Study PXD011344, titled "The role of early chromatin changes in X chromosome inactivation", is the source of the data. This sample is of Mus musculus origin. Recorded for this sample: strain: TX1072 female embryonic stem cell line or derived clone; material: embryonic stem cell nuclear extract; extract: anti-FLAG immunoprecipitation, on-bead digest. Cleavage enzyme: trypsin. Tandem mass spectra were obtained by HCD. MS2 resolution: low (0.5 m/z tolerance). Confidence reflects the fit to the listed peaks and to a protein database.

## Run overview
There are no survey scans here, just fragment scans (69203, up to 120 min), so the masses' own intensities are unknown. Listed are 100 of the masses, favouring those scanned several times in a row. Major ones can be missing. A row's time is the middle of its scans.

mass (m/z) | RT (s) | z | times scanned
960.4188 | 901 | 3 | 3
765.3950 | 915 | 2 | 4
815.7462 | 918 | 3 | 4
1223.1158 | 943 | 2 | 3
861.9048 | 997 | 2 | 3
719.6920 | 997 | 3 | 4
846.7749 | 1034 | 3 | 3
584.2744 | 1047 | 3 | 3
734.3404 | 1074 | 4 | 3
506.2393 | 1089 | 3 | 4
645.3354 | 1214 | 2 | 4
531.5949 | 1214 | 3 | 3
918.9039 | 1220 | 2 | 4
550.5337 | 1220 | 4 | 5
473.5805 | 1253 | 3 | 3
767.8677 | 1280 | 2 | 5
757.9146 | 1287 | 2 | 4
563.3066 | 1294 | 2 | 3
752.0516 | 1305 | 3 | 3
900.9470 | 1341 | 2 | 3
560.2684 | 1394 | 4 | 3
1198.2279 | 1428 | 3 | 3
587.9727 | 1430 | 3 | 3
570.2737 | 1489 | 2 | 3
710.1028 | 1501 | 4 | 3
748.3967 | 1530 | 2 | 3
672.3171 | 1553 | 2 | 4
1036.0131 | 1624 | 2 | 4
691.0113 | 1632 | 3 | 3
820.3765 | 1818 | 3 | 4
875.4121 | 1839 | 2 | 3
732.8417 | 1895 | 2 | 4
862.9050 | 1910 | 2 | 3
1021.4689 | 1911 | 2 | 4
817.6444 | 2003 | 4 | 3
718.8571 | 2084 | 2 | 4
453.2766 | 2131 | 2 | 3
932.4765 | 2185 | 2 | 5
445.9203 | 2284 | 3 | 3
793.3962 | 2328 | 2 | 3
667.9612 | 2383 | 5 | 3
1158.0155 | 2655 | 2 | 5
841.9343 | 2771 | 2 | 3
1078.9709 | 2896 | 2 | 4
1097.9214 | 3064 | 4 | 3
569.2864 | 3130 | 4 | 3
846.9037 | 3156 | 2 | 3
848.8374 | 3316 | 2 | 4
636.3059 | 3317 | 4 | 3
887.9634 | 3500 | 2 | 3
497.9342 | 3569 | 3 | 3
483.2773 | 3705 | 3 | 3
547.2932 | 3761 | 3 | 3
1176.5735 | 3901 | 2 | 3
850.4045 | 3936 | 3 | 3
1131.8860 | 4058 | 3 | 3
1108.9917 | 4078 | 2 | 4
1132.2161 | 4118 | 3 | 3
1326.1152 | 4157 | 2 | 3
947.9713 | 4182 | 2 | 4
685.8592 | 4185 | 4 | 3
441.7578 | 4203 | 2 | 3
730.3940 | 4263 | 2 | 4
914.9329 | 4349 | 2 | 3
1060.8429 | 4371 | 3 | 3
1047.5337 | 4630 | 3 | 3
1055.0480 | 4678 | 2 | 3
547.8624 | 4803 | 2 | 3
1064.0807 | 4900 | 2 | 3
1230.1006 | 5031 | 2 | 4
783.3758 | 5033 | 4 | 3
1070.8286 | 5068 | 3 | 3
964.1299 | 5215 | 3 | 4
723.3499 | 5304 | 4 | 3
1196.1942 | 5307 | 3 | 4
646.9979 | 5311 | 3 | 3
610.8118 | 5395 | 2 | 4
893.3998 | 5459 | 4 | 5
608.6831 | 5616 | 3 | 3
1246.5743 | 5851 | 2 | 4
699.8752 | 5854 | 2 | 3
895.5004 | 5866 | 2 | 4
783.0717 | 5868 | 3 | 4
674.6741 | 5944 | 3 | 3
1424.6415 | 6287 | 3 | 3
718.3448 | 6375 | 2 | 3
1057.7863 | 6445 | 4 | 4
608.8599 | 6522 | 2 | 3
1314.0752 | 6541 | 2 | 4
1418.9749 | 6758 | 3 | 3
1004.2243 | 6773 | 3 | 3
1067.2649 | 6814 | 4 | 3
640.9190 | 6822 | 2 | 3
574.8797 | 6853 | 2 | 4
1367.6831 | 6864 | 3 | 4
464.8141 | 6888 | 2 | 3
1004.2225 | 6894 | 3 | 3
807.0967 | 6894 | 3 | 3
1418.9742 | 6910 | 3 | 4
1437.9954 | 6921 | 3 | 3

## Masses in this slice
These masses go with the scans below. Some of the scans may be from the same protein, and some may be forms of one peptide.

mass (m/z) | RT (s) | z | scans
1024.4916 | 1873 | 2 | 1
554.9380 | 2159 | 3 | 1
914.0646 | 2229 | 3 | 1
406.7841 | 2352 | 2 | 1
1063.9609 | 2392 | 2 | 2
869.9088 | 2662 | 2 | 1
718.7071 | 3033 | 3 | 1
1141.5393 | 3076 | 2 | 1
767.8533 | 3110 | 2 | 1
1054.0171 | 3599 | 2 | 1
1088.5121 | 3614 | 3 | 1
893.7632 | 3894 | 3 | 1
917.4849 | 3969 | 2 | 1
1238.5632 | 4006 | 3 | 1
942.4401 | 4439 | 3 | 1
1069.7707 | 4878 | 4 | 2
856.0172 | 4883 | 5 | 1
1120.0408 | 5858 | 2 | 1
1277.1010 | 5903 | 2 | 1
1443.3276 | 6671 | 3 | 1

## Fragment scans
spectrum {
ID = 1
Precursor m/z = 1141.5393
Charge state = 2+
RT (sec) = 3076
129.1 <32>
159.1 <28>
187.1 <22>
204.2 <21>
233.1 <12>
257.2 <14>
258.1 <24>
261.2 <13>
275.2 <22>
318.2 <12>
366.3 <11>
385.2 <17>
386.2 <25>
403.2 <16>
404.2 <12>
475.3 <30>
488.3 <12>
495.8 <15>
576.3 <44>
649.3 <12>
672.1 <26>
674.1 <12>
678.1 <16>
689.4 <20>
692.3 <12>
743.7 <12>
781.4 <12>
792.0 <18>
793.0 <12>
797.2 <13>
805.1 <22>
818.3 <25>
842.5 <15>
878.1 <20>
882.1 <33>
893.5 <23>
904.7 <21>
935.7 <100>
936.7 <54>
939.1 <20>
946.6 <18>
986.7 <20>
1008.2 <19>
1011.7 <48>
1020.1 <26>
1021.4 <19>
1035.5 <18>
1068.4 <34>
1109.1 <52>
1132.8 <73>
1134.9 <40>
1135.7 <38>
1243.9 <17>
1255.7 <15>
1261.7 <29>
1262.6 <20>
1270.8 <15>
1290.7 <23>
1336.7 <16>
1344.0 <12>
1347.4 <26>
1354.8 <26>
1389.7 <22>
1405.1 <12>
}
Call: FLGSDEEDKDSLQELTAEQK [99%]
Protein: Nuclear pore complex protein Nup88 (Nup88, Q8CEC0)
Ions assigned:
129.1 → y1-H2O
233.1 → a2
257.2 → y2-H2O
258.1 → y2-NH3
261.2 → b2
275.2 → y2
318.2 → b3
404.2 → y3
475.3 → y4
576.3 → y5
649.3 → b6
689.4 → y6
882.1 → y15^2
893.5 → b8
904.7 → b16^2
946.6 → y8
1011.7 → y18^2
1021.4 → b9
1068.4 → y19^2 or b19^2
1132.8 → p-H2O^2
1261.7 → y11
1262.6 → y11 13C
1336.7 → b12
1389.7 → y12

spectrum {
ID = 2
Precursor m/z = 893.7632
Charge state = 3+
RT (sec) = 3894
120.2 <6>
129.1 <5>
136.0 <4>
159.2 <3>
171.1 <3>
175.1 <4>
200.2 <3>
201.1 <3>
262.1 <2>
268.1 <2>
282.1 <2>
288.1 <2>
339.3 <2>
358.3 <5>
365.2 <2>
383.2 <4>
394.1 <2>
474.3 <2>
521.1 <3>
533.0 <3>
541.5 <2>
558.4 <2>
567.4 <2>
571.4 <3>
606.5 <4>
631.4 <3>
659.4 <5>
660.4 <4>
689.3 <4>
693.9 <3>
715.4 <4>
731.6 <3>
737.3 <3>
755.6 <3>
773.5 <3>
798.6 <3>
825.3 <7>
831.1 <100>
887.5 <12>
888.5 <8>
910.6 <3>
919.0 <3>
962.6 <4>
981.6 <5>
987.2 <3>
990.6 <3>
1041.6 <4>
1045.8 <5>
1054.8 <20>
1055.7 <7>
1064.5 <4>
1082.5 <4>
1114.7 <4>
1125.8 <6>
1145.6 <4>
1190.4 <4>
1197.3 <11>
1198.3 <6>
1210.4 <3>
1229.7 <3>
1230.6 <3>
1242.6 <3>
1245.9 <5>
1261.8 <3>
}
Call: no peptide assigned

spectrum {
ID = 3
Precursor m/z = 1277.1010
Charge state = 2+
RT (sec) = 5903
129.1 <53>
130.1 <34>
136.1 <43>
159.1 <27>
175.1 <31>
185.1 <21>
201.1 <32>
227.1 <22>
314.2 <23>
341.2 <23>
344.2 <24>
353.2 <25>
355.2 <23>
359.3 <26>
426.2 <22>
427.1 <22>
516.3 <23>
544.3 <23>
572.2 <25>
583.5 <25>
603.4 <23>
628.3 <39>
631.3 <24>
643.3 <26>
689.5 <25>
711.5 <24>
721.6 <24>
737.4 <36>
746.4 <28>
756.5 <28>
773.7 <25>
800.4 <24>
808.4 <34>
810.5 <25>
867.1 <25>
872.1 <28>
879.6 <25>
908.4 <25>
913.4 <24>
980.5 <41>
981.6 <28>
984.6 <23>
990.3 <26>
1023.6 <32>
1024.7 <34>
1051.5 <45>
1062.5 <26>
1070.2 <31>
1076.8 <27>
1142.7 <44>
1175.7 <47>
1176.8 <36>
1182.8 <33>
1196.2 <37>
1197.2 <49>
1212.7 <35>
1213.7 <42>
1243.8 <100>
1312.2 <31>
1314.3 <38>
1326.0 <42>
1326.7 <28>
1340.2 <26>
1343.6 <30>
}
Call: unknown

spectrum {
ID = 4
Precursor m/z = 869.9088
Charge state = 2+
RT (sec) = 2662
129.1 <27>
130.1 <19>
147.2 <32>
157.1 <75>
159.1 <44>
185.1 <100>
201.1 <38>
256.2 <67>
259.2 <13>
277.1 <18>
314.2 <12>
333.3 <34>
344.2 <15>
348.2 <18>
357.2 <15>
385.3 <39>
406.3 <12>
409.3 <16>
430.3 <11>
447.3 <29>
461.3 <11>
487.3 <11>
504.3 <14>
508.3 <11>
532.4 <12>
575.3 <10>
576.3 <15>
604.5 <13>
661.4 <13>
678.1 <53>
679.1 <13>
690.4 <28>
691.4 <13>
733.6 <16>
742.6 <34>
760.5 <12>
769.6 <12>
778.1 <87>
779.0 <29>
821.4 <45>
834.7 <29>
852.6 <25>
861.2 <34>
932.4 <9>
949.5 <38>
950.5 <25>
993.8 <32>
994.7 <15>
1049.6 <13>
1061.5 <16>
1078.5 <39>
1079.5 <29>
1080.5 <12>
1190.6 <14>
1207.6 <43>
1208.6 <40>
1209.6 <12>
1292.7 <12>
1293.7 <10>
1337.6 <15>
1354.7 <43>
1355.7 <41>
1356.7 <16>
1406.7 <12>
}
Call: ALAEFEEKMNENWK [99%]
Protein: Protein FAM133B (Fam133b, Q9CVI2)
Ions assigned:
129.1 → y1-H2O
147.2 → y1
157.1 → a2
159.1 → imm(W)
185.1 → b2
256.2 → b3
333.3 → y2
357.2 → a4
385.3 → b4
430.3 → y3-NH3
447.3 → y3
504.3 → a5
532.4 → b5
576.3 → y4
604.5 → y9^2
661.4 → b6
678.1 → y10^2
690.4 → y5
691.4 → y5 13C
733.6 → y11-H2O^2
742.6 → y11^2
778.1 → y12^2
821.4 → y6
834.7 → y13^2
861.2 → p-H2O^2
932.4 → y7-NH3
949.5 → y7
950.5 → y7 13C
1049.6 → b9
1061.5 → y8-NH3
1078.5 → y8
1079.5 → y8 13C
1190.6 → y9-NH3
1207.6 → y9
1208.6 → y9 13C
1292.7 → b11
1293.7 → b11 13C
1337.6 → y10-NH3
1354.7 → y10
1355.7 → y10 13C
1406.7 → b12

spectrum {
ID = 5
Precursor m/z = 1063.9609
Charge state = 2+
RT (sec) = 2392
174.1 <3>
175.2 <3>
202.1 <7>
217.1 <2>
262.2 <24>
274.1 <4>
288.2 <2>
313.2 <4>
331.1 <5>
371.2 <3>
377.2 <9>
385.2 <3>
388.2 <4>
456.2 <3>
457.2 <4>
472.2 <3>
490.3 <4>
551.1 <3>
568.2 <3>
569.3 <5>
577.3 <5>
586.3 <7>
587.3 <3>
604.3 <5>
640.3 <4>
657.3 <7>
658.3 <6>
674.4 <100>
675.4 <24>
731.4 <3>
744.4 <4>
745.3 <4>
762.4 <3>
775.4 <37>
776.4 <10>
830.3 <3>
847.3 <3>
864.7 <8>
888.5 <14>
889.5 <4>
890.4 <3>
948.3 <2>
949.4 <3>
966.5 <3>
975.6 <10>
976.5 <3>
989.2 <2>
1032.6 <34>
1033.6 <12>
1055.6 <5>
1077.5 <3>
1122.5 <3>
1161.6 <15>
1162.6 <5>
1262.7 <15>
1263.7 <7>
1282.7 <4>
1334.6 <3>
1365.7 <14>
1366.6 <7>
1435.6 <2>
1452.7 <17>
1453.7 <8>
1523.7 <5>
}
Call: NSEGSEASCTEGSLTPSLDSR [99%]
Protein: Rho GTPase-activating protein 21 (Arhgap21, Q6DFV3)
Ions assigned:
174.1 → a2
175.2 → y1
202.1 → b2
262.2 → y2
313.2 → b3-H2O
331.1 → b3
371.2 → b4-NH3
377.2 → y3
388.2 → b4
457.2 → b5-H2O
472.2 → y4-H2O
490.3 → y4
577.3 → y5
586.3 → b6-H2O
604.3 → b6
674.4 → y6
744.4 → b8-H2O
762.4 → b8
775.4 → y7
776.4 → y7 13C
847.3 → b9-H2O
888.5 → y8
889.5 → y8 13C
948.3 → b10-H2O
949.4 → b10-NH3
966.5 → b10
975.6 → y9
976.5 → y9 13C
1032.6 → y10
1033.6 → y10 13C
1077.5 → b11-H2O
1161.6 → y11
1162.6 → y11 13C
1262.7 → y12
1263.7 → y12 13C
1334.6 → b14-H2O
1365.7 → y13
1366.6 → y13 13C
1452.7 → y14
1523.7 → y15

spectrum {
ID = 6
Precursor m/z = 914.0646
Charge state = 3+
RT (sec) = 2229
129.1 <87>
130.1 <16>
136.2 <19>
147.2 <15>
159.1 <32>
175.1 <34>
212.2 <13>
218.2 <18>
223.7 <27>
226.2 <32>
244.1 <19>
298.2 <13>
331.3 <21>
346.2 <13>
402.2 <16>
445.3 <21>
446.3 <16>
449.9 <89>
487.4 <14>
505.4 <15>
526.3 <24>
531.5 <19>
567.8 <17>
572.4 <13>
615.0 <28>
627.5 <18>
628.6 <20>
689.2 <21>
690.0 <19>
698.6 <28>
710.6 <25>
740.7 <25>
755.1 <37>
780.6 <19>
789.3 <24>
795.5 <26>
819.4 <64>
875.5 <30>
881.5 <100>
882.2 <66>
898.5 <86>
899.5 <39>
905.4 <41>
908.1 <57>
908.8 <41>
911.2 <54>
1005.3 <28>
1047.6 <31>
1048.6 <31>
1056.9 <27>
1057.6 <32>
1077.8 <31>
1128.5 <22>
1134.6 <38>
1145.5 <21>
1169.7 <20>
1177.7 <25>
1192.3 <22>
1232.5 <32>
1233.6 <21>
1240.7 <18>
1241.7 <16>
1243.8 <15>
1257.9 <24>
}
Call: KMYEDKPLSSESLSES(+79.97)DCGEVQAK [70%]; KMYEDKPLSSESLS(+79.97)ESDCGEVQAK [5%]
Same sequence; the site is what is uncertain.
Protein: Protein FAM133B (Fam133b, Q9CVI2), if the peptide is right
Ions assigned (top candidate):
129.1 → y1-H2O
136.2 → imm(Y)
147.2 → y1
212.2 → b3^2
218.2 → y2
346.2 → y3
445.3 → y4
567.8 → y11-H3PO4^2
698.6 → b12^2
755.1 → b13^2
795.5 → b6
819.4 → y16-H3PO4^2
875.5 → b7-NH3
881.5 → p-H3PO4^3
908.1 → p-H2O^3
1128.5 → y10-NH3
1134.6 → y11-H3PO4
1145.5 → y10
1192.3 → y22-H3PO4^2
1232.5 → y11
1233.6 → y11 13C
1257.9 → y23-H3PO4^2

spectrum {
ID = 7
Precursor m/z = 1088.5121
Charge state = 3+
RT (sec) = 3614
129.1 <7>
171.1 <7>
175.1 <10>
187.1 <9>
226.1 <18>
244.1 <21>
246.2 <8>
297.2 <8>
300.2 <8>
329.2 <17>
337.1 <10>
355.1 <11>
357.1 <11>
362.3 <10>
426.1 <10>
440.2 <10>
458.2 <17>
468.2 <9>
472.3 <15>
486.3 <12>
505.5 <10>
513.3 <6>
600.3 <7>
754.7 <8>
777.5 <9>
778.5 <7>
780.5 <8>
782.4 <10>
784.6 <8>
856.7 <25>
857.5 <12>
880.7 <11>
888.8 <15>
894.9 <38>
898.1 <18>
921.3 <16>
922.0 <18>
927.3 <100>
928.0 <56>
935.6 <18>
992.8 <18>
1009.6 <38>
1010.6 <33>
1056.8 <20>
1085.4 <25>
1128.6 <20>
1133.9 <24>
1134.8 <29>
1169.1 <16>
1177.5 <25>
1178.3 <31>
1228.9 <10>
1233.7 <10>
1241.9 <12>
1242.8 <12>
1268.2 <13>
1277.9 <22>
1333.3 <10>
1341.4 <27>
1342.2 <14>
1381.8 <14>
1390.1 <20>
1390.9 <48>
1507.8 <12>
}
Call: unidentified

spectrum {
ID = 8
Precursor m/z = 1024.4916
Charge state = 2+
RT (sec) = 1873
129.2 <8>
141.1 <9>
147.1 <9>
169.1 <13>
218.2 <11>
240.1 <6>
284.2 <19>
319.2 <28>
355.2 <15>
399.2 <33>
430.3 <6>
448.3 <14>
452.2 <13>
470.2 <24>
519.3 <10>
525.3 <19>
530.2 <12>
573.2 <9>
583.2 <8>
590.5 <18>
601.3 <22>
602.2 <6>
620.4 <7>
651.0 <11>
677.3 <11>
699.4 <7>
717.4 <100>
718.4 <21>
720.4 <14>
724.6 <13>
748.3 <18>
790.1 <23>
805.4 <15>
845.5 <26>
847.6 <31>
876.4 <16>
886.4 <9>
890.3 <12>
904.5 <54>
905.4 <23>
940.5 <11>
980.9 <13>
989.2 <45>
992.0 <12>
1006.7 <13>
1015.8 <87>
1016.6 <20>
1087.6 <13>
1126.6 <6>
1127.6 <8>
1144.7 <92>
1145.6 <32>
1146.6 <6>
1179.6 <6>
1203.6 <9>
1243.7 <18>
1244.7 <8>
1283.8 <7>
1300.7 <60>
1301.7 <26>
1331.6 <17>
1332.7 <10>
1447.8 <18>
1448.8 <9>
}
Call: APADDMFGVGNQKPTAETAK [99%]
Protein: Rho GTPase-activating protein 21 (Arhgap21, Q6DFV3)
Ions assigned:
129.2 → y1-H2O
141.1 → a2
147.1 → y1
169.1 → b2
218.2 → y2
240.1 → b3
319.2 → y3
355.2 → b4
430.3 → y4-H2O
448.3 → y4
452.2 → b5-H2O
470.2 → b5
519.3 → y5
573.2 → y11^2 or a6
583.2 → b6-H2O
601.3 → b6
602.2 → b6 13C
620.4 → y6
651.0 → y13^2
699.4 → y7-H2O
717.4 → y7
718.4 → y7 13C
720.4 → a7
724.6 → y14^2
748.3 → b7
790.1 → y15^2
805.4 → b8
845.5 → y8
847.6 → y16^2
876.4 → a9
886.4 → b9-H2O
904.5 → b9
905.4 → b9 13C
940.5 → y18^2
989.2 → y19^2
1015.8 → p-H2O^2
1087.6 → y10
1126.6 → y11-H2O
1127.6 → y11-NH3
1144.7 → y11
1145.6 → y11 13C
1203.6 → b12
1243.7 → y12
1244.7 → y12 13C
1283.8 → y13-NH3
1300.7 → y13
1301.7 → y13 13C
1331.6 → b13
1332.7 → b13 13C
1447.8 → y14
1448.8 → y14 13C

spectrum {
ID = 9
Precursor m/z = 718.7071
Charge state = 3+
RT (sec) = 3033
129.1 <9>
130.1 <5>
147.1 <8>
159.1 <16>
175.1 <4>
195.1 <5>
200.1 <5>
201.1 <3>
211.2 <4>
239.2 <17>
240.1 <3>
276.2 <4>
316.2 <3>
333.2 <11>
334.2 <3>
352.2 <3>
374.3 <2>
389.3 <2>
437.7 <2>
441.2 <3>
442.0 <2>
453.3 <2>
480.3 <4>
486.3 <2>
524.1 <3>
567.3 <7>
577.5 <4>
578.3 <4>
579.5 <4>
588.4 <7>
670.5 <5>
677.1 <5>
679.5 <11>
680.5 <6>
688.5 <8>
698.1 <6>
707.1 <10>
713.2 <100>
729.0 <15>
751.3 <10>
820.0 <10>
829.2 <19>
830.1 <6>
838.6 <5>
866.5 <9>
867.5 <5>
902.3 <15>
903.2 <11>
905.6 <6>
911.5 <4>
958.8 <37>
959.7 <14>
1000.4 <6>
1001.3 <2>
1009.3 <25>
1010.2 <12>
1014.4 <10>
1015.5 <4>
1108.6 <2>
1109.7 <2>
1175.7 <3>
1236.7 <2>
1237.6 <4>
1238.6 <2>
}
Call: HTLGGHRDATEISVLSFWK [99%]
Protein: Rho GTPase-activating protein 21 (Arhgap21, Q6DFV3)
Ions assigned:
129.1 → y1-H2O
147.1 → y1
159.1 → imm(W)
211.2 → a2
239.2 → b2
316.2 → y2-NH3
333.2 → y2
352.2 → b3
437.7 → b8^2
480.3 → y3
567.3 → y4
588.4 → b11^2
679.5 → b13-H2O^2
688.5 → b13^2
729.0 → b14-H2O^2
829.2 → b16-H2O^2 or b16-NH3^2
866.5 → y7
867.5 → y7 13C
911.5 → b17^2
958.8 → y17^2
1009.3 → y18^2
1108.6 → y9
1175.7 → b11

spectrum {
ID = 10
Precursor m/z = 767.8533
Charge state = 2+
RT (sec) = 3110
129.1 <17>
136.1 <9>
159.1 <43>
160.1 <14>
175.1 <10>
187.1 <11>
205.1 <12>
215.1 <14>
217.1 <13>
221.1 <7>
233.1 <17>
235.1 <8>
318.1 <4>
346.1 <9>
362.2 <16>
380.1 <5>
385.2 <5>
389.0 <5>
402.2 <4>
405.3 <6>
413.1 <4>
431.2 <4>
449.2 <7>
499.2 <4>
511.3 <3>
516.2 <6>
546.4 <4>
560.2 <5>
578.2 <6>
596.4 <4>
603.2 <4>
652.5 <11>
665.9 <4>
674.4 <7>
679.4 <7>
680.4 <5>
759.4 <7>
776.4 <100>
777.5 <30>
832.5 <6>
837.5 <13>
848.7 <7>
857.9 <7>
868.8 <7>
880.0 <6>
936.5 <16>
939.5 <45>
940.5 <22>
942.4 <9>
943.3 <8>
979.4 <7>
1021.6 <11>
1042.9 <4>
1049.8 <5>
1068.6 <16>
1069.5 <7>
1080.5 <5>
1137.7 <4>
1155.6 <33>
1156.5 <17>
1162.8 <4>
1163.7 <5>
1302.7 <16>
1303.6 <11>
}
Call: MTFSEYPYNNLR [99%]
Protein: Cyclin-dependent kinase 11B (Cdk11b, P24788)
Ions assigned:
136.1 → imm(Y)
175.1 → y1
205.1 → a2
215.1 → b2-H2O
233.1 → b2
362.2 → b3-H2O
380.1 → b3
385.2 → y3-NH3
389.0 → y6^2
402.2 → y3
449.2 → b4-H2O
516.2 → y4
578.2 → b5-H2O
596.4 → b5
679.4 → y5
776.4 → y6
777.5 → y6 13C
939.5 → y7
940.5 → y7 13C
1068.6 → y8
1069.5 → y8 13C
1137.7 → y9-H2O
1155.6 → y9
1156.5 → y9 13C
1302.7 → y10
1303.6 → y10 13C

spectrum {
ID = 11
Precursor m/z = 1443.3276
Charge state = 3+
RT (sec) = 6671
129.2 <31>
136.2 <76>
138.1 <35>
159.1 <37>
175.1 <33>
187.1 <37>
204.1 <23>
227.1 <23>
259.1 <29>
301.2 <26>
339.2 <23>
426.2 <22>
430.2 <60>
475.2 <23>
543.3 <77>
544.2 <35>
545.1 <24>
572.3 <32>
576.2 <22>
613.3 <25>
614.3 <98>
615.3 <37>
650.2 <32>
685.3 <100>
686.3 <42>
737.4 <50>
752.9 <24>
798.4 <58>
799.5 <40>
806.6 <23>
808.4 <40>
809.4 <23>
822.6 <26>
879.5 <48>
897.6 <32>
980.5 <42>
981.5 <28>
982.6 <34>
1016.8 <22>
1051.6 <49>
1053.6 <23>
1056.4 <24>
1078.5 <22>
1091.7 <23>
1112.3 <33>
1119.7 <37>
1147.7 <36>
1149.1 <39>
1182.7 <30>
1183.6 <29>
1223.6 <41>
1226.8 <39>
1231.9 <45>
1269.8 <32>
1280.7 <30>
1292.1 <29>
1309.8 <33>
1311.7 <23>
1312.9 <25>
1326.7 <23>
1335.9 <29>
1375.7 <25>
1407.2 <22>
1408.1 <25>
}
Call: QQAVREDEEN(+0.98)NENDSDDTDLQIFCVSCGHPINPRVALR [20%]; QQAVREDEENNENDSDDTDLQIFCVSCGHPINPRVALR via the M+1 peak [15%]; QQAVREDEENNEN(+0.98)DSDDTDLQIFCVSCGHPINPRVALR [10%]; QQAVREDEENN(+0.98)ENDSDDTDLQIFCVSCGHPINPRVALR [5%]
A deamidated peptide is hard to tell from a heavier isotope of the unmodified one.
Protein: CXXC-type zinc finger protein 1 (Cxxc1, Q9CWW7), if the peptide is right
Ions assigned (top candidate):
175.1 → y1
543.3 → b9^2
614.3 → y5
615.3 → y5 13C
1119.7 → y20^2
1280.7 → b22^2

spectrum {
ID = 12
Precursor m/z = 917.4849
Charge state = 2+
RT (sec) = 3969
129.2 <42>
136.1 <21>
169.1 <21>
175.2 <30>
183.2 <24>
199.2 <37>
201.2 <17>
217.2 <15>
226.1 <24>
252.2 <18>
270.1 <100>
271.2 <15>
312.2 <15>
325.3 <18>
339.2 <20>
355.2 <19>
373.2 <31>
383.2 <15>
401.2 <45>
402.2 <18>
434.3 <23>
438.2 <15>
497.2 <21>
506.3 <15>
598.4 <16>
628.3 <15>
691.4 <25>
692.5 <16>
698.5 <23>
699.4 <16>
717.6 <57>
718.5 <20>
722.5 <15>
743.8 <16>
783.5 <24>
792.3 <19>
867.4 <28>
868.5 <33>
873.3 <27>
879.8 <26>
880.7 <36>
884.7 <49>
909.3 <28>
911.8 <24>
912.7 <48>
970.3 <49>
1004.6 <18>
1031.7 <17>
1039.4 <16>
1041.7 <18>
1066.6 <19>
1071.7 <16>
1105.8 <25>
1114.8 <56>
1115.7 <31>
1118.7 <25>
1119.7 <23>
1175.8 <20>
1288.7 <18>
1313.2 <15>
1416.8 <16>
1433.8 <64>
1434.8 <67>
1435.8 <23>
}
Call: TPAMPFASYGLHTSLLK [99%]
Protein: Sphingomyelin phosphodiesterase 4 (Smpd4, Q6ZPR5)
Ions assigned:
129.2 → y1-H2O
136.1 → imm(Y)
199.2 → b2
252.2 → b3-H2O
270.1 → b3
355.2 → y3-H2O
373.2 → y3 or a4
383.2 → b4-H2O
401.2 → b4
628.3 → b6-NH3 or b12-H2O^2
698.5 → y6
717.6 → y13^2
868.5 → y8
1031.7 → y9
1118.7 → y10
1416.8 → y13-NH3
1433.8 → y13
1434.8 → y13 13C

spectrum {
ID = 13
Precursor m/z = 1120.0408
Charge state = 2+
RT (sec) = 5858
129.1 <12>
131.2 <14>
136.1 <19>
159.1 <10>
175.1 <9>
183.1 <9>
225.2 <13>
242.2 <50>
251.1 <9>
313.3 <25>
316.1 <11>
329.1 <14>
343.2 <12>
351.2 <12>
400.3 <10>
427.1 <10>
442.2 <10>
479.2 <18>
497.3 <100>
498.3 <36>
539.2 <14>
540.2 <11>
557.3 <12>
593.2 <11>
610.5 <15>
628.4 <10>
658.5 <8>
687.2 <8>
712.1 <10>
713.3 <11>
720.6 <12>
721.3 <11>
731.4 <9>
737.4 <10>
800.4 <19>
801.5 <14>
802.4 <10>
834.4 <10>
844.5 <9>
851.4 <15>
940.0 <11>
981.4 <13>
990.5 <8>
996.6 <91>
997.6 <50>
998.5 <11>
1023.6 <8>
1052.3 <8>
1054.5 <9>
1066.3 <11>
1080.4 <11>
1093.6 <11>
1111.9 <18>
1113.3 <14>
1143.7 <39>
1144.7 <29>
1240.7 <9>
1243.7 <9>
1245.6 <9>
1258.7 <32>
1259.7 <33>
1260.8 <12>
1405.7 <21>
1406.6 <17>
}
Call: LQAEDYNFDFPVSCLPGPVK [99%]
Protein: Sphingomyelin phosphodiesterase 4 (Smpd4, Q6ZPR5)
Ions assigned:
129.1 → y1-H2O
136.1 → imm(Y)
225.2 → b2-NH3
242.2 → b2
313.3 → b3
343.2 → y3
400.3 → y4
442.2 → b4
497.3 → y5
498.3 → y5 13C
539.2 → b5-H2O
557.3 → b5
610.5 → y6
800.4 → y8
834.4 → b7
981.4 → b8
990.5 → y18-H2O^2
996.6 → y10
997.6 → y10 13C
1143.7 → y11
1144.7 → y11 13C
1240.7 → y12-H2O
1243.7 → b10
1258.7 → y12
1405.7 → y13
1406.6 → y13 13C

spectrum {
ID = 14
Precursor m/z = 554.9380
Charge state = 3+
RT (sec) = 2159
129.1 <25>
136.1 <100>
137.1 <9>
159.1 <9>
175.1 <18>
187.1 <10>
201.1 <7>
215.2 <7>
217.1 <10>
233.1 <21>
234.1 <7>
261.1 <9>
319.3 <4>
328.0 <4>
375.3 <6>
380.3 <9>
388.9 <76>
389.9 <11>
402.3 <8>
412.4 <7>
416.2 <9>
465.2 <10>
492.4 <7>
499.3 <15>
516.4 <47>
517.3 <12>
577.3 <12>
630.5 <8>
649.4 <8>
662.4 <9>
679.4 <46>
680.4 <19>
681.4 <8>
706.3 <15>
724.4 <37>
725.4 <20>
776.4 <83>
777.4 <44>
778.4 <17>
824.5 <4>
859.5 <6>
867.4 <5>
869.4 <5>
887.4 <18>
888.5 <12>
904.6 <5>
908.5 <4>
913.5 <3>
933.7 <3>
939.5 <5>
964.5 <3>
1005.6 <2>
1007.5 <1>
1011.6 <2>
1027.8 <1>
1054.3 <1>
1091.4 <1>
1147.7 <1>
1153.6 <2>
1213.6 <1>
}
Relative to scan 10, the neutral mass is about 128.10 Da heavier. The peaks in common include that scan's y1, y3, y4, y5, y6, y6^2 and y7. Shifted by that mass: scan 10's b5 to 724.4 (b6 here).
Call: KMTFSEYPYNNLR [99%]
Protein: Cyclin-dependent kinase 11B (Cdk11b, P24788)
Ions assigned:
136.1 → imm(Y)
175.1 → y1
388.9 → y6^2
402.3 → y3
499.3 → y4-NH3
516.4 → y4
517.3 → y4 13C
577.3 → b5-H2O
662.4 → y5-NH3
679.4 → y5
680.4 → y5 13C
706.3 → b6-H2O
724.4 → b6
725.4 → b6 13C
776.4 → y6
777.4 → y6 13C
869.4 → b7-H2O
887.4 → b7
888.5 → b7 13C
939.5 → y7
1147.7 → b9

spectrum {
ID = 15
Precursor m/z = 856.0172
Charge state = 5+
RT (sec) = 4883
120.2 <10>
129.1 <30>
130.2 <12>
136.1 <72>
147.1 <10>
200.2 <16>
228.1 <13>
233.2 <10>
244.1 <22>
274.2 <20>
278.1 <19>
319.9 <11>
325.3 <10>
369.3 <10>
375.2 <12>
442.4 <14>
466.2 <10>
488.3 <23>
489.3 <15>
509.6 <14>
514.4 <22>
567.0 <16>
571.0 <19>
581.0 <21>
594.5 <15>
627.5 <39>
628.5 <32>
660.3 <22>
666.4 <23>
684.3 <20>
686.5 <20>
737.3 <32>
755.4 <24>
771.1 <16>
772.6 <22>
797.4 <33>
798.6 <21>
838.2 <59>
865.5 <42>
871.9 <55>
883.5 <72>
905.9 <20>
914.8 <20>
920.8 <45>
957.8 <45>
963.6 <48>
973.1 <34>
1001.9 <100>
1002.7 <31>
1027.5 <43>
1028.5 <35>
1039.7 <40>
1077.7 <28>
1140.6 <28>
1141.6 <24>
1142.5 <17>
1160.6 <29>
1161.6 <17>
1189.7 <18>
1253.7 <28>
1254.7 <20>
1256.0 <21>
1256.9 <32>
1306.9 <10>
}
Call: EGAAHAFAQYNLDQFTPVKIEGYEDQVLITEHGDLGNGK via the M+1 peak [65%]; EGAAHAFAQYNLDQ(+0.98)FTPVKIEGYEDQVLITEHGDLGNGK [15%]
A deamidated peptide is hard to tell from a heavier isotope of the unmodified one.
Protein: F-actin-capping protein subunit alpha-2 (Capza2, P47754), if the peptide is right
Ions assigned (top candidate):
120.2 → imm(F)
129.1 → y1-H2O
136.1 → imm(Y)
147.1 → y1
375.2 → y4
442.4 → b9^2
466.2 → b5
488.3 → y5
514.4 → y10^2
571.0 → y11^2
581.0 → b11^2
627.5 → y12^2
660.3 → y7
666.4 → b7-H2O
684.3 → b7
737.3 → b8-H2O
755.4 → b8
772.6 → y21^3
797.4 → y8
838.2 → y23^3
871.9 → y24^3
883.5 → b9
920.8 → y25^3
963.6 → y26^3
973.1 → y18^2
1001.9 → y27^3
1027.5 → y10
1028.5 → y10 13C
1140.6 → y11
1141.6 → y11 13C
1160.6 → b11
1161.6 → b11 13C
1253.7 → y12
1254.7 → y12 13C
1306.9 → y24^2

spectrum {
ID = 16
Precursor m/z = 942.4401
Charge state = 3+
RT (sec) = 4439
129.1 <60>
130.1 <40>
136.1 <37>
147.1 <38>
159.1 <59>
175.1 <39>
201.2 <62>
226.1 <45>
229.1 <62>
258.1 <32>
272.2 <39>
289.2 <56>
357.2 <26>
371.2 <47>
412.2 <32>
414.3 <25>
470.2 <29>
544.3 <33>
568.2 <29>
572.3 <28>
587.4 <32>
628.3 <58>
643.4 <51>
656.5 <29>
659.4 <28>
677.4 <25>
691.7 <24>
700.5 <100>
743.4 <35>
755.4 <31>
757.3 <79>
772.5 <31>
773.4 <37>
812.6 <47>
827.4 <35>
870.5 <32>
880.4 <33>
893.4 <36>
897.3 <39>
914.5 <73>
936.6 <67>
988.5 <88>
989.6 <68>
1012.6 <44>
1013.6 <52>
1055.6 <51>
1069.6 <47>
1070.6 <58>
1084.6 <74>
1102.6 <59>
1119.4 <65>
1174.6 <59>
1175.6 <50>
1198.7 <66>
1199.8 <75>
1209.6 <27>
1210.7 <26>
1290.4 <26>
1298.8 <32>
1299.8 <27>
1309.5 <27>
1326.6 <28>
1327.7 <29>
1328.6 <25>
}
Call: VEMFFKDDANNDPQWSEEQLIAAK [99%]
Protein: Bifunctional phosphoribosylaminoimidazole carboxylase/phosphoribosylaminoimidazole succinocarboxamide synthetase (Paics, Q9DCL9)
Ions assigned:
129.1 → y1-H2O
147.1 → y1
159.1 → imm(W)
201.2 → a2
229.1 → b2
289.2 → y3
643.4 → y6
656.5 → b11^2
691.7 → y12-H2O^2 or y12-NH3^2
700.5 → y12^2
772.5 → y7
936.6 → p-H2O^3
988.5 → y9
989.6 → y9 13C
1012.6 → b8
1174.6 → y10
1175.6 → y10 13C
1290.4 → y22-H2O^2

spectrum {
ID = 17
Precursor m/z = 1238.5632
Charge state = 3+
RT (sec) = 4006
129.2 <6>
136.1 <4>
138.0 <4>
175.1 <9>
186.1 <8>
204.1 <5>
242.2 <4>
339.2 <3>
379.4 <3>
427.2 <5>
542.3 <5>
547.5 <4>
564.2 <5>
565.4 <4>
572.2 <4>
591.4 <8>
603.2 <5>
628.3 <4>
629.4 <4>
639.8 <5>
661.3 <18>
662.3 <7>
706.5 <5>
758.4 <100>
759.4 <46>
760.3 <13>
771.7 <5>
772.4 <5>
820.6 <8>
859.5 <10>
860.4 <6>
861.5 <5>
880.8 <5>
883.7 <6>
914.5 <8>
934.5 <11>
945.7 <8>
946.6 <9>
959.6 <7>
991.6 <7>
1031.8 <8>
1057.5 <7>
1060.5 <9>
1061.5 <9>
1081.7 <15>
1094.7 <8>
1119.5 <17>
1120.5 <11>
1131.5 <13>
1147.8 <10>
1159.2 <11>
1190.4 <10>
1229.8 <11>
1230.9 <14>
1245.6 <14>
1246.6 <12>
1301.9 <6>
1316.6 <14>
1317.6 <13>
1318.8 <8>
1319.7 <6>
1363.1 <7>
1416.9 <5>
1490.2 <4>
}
Call: GQPGSAYDGTGQPSAAYLSM(+15.99)SQGAVANANSTPPPYER [90%]
Protein: RNA-binding protein 14 (Rbm14, Q8C2Q3)
Ions assigned:
136.1 → imm(Y)
175.1 → y1
186.1 → b2
427.2 → b5
564.2 → y4
661.3 → y5 or b7
758.4 → y6
759.4 → y6 13C
859.5 → y7
860.4 → y7 13C
934.5 → b10
946.6 → y8
991.6 → b11
1060.5 → y9
1119.5 → b12
1120.5 → b12 13C
1131.5 → y10
1245.6 → y11
1246.6 → y11 13C
1316.6 → y12
1317.6 → y12 13C

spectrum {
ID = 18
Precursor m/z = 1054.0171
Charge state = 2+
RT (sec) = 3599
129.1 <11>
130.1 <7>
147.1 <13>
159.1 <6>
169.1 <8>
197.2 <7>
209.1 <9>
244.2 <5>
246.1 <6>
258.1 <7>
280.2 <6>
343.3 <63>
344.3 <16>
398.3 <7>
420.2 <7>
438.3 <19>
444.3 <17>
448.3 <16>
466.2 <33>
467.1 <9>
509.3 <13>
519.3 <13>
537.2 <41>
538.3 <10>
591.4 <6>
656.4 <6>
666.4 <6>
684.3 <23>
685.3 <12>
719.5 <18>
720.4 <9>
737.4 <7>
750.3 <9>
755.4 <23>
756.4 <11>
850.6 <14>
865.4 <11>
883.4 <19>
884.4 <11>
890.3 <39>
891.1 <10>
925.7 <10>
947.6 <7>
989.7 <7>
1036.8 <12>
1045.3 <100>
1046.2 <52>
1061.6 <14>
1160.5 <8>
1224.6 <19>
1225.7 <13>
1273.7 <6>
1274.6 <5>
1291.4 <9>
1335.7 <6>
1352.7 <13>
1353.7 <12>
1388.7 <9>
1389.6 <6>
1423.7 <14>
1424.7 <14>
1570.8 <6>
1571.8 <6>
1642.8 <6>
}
Call: EGAAHAFAQYNLDQFTPVK [99%]
Protein: F-actin-capping protein subunit alpha-2 (Capza2, P47754)
Ions assigned:
129.1 → y1-H2O
147.1 → y1
159.1 → a2
169.1 → b2-H2O
246.1 → y2
258.1 → b3
343.3 → y3
438.3 → a5
444.3 → y4
448.3 → b5-H2O
466.2 → b5
467.1 → b5 13C
509.3 → a6
519.3 → b6-H2O
537.2 → b6
538.3 → b6 13C
591.4 → y5
656.4 → a7
666.4 → b7-H2O
684.3 → b7
685.3 → b7 13C
719.5 → y6
720.4 → y6 13C
737.4 → b8-H2O
755.4 → b8
756.4 → b8 13C
865.4 → b9-H2O
883.4 → b9
884.4 → b9 13C
890.3 → y15^2
925.7 → y16^2
947.6 → y8
989.7 → y18^2
1045.3 → p-H2O^2
1061.6 → y9
1160.5 → b11
1224.6 → y10
1225.7 → y10 13C
1273.7 → b12
1274.6 → b12 13C
1335.7 → y11-NH3
1352.7 → y11
1353.7 → y11 13C
1388.7 → b13
1389.6 → b13 13C
1423.7 → y12
1424.7 → y12 13C
1570.8 → y13
1571.8 → y13 13C

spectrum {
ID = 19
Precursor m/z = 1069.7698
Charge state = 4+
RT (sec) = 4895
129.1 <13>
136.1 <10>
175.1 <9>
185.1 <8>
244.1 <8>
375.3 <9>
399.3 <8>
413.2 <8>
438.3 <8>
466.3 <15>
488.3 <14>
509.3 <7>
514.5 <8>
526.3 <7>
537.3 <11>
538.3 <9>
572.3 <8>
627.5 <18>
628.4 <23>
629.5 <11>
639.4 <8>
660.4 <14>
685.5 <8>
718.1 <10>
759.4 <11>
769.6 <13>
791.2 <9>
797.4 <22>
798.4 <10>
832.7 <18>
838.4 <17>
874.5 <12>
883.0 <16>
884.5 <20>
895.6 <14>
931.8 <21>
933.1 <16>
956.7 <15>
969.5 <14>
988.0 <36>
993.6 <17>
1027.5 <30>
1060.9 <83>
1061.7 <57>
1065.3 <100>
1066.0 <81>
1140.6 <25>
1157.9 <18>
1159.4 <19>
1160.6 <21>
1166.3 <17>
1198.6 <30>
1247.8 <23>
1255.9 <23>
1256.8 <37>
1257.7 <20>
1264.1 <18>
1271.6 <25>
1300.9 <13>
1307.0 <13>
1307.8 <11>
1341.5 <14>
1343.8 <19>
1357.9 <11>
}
Call: EGAAHAFAQYNLDQFTPVKIEGYEDQVLITEHGDLGNGK via the M+1 peak [35%]; EGAAHAFAQYNLDQ(+0.98)FTPVKIEGYEDQVLITEHGDLGNGK [20%]; EGAAHAFAQ(+0.98)YNLDQFTPVKIEGYEDQVLITEHGDLGNGK [15%]; EGAAHAFAQYN(+0.98)LDQFTPVKIEGYEDQVLITEHGDLGNGK [5%]
Protein: F-actin-capping protein subunit alpha-2 (Capza2, P47754), if the peptide is right
Ions assigned (top candidate):
129.1 → y1-H2O
136.1 → imm(Y)
375.3 → y4
399.3 → y8^2
438.3 → a5
466.3 → b5
488.3 → y5
509.3 → a6
514.5 → y10^2
537.3 → b6
627.5 → y12^2
660.4 → y7
797.4 → y8
798.4 → y8 13C
832.7 → b15^2
883.0 → b16^2
1027.5 → y10
1065.3 → p-H2O^4
1140.6 → y11
1160.6 → b11
1166.3 → b21^2
1307.0 → y24^2

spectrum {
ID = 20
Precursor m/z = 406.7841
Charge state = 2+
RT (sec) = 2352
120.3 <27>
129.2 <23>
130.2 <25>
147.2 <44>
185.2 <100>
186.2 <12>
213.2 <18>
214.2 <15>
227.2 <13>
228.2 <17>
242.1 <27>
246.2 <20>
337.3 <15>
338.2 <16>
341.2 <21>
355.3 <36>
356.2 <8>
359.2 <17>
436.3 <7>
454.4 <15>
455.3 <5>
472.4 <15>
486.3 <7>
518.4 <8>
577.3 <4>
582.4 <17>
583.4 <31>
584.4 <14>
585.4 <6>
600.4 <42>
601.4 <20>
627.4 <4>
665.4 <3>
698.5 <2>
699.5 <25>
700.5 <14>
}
Call: LVQLLVK [95%]
Protein: Junction plakoglobin (Jup, Q02257)
Ions assigned:
129.2 → y1-H2O
130.2 → y1-NH3
147.2 → y1
185.2 → a2
213.2 → b2
228.2 → y2-H2O
246.2 → y2
341.2 → b3
359.2 → y3
436.3 → b4-H2O
454.4 → b4
472.4 → y4
582.4 → y5-H2O
583.4 → y5-NH3
584.4 → y5-NH3 13C
600.4 → y5
601.4 → y5 13C
699.5 → y6
700.5 → y6 13C

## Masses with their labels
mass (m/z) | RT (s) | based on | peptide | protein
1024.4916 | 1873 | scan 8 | APADDMFGVGNQKPTAETAK | Arhgap21
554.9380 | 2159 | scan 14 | KMTFSEYPYNNLR | Cdk11b
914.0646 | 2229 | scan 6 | KMYEDKPLSSESLSES(+79.97)DCGEVQAK (uncertain) | Fam133b, if the peptide is right
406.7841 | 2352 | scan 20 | LVQLLVK | Jup
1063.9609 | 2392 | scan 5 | NSEGSEASCTEGSLTPSLDSR | Arhgap21
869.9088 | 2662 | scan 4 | ALAEFEEKMNENWK | Fam133b
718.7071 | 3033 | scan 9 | HTLGGHRDATEISVLSFWK | Arhgap21
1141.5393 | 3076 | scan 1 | FLGSDEEDKDSLQELTAEQK | Nup88
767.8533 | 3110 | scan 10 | MTFSEYPYNNLR | Cdk11b
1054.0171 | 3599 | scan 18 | EGAAHAFAQYNLDQFTPVK | Capza2
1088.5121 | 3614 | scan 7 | no label | -
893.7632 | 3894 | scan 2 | no label | -
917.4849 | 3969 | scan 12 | TPAMPFASYGLHTSLLK | Smpd4
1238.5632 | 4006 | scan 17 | GQPGSAYDGTGQPSAAYLSM(+15.99)SQGAVANANSTPPPYER | Rbm14
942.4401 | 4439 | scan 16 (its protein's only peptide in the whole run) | VEMFFKDDANNDPQWSEEQLIAAK | Paics (rests on one peptide)
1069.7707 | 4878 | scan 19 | EGAAHAFAQYNLDQFTPVKIEGYEDQVLITEHGDLGNGK via the M+1 peak (only a guess) | Capza2, if the peptide is right
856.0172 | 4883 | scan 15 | EGAAHAFAQYNLDQFTPVKIEGYEDQVLITEHGDLGNGK via the M+1 peak (uncertain) | Capza2, if the peptide is right
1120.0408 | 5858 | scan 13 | LQAEDYNFDFPVSCLPGPVK | Smpd4
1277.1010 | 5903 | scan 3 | no label | -
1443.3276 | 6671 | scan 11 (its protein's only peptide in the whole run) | QQAVREDEEN(+0.98)NENDSDDTDLQIFCVSCGHPINPRVALR (only a guess) | Cxxc1, if the peptide is right (rests on one peptide)

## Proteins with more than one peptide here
- Scans 5, 8 and 9: 3 peptides of Rho GTPase-activating protein 21 (Arhgap21, Q6DFV3). These scans cover residues 1655-1675, 1762-1781 and 1789-1807 of its 1945 residues.
- Scans 10 and 14: 2 peptides of Cyclin-dependent kinase 11B (Cdk11b, P24788). These scans cover residues 662-674 of its 784 residues.
- Scans 12 and 13: 2 peptides of Sphingomyelin phosphodiesterase 4 (Smpd4, Q6ZPR5). These scans cover residues 100-119 and 221-237 of its 823 residues.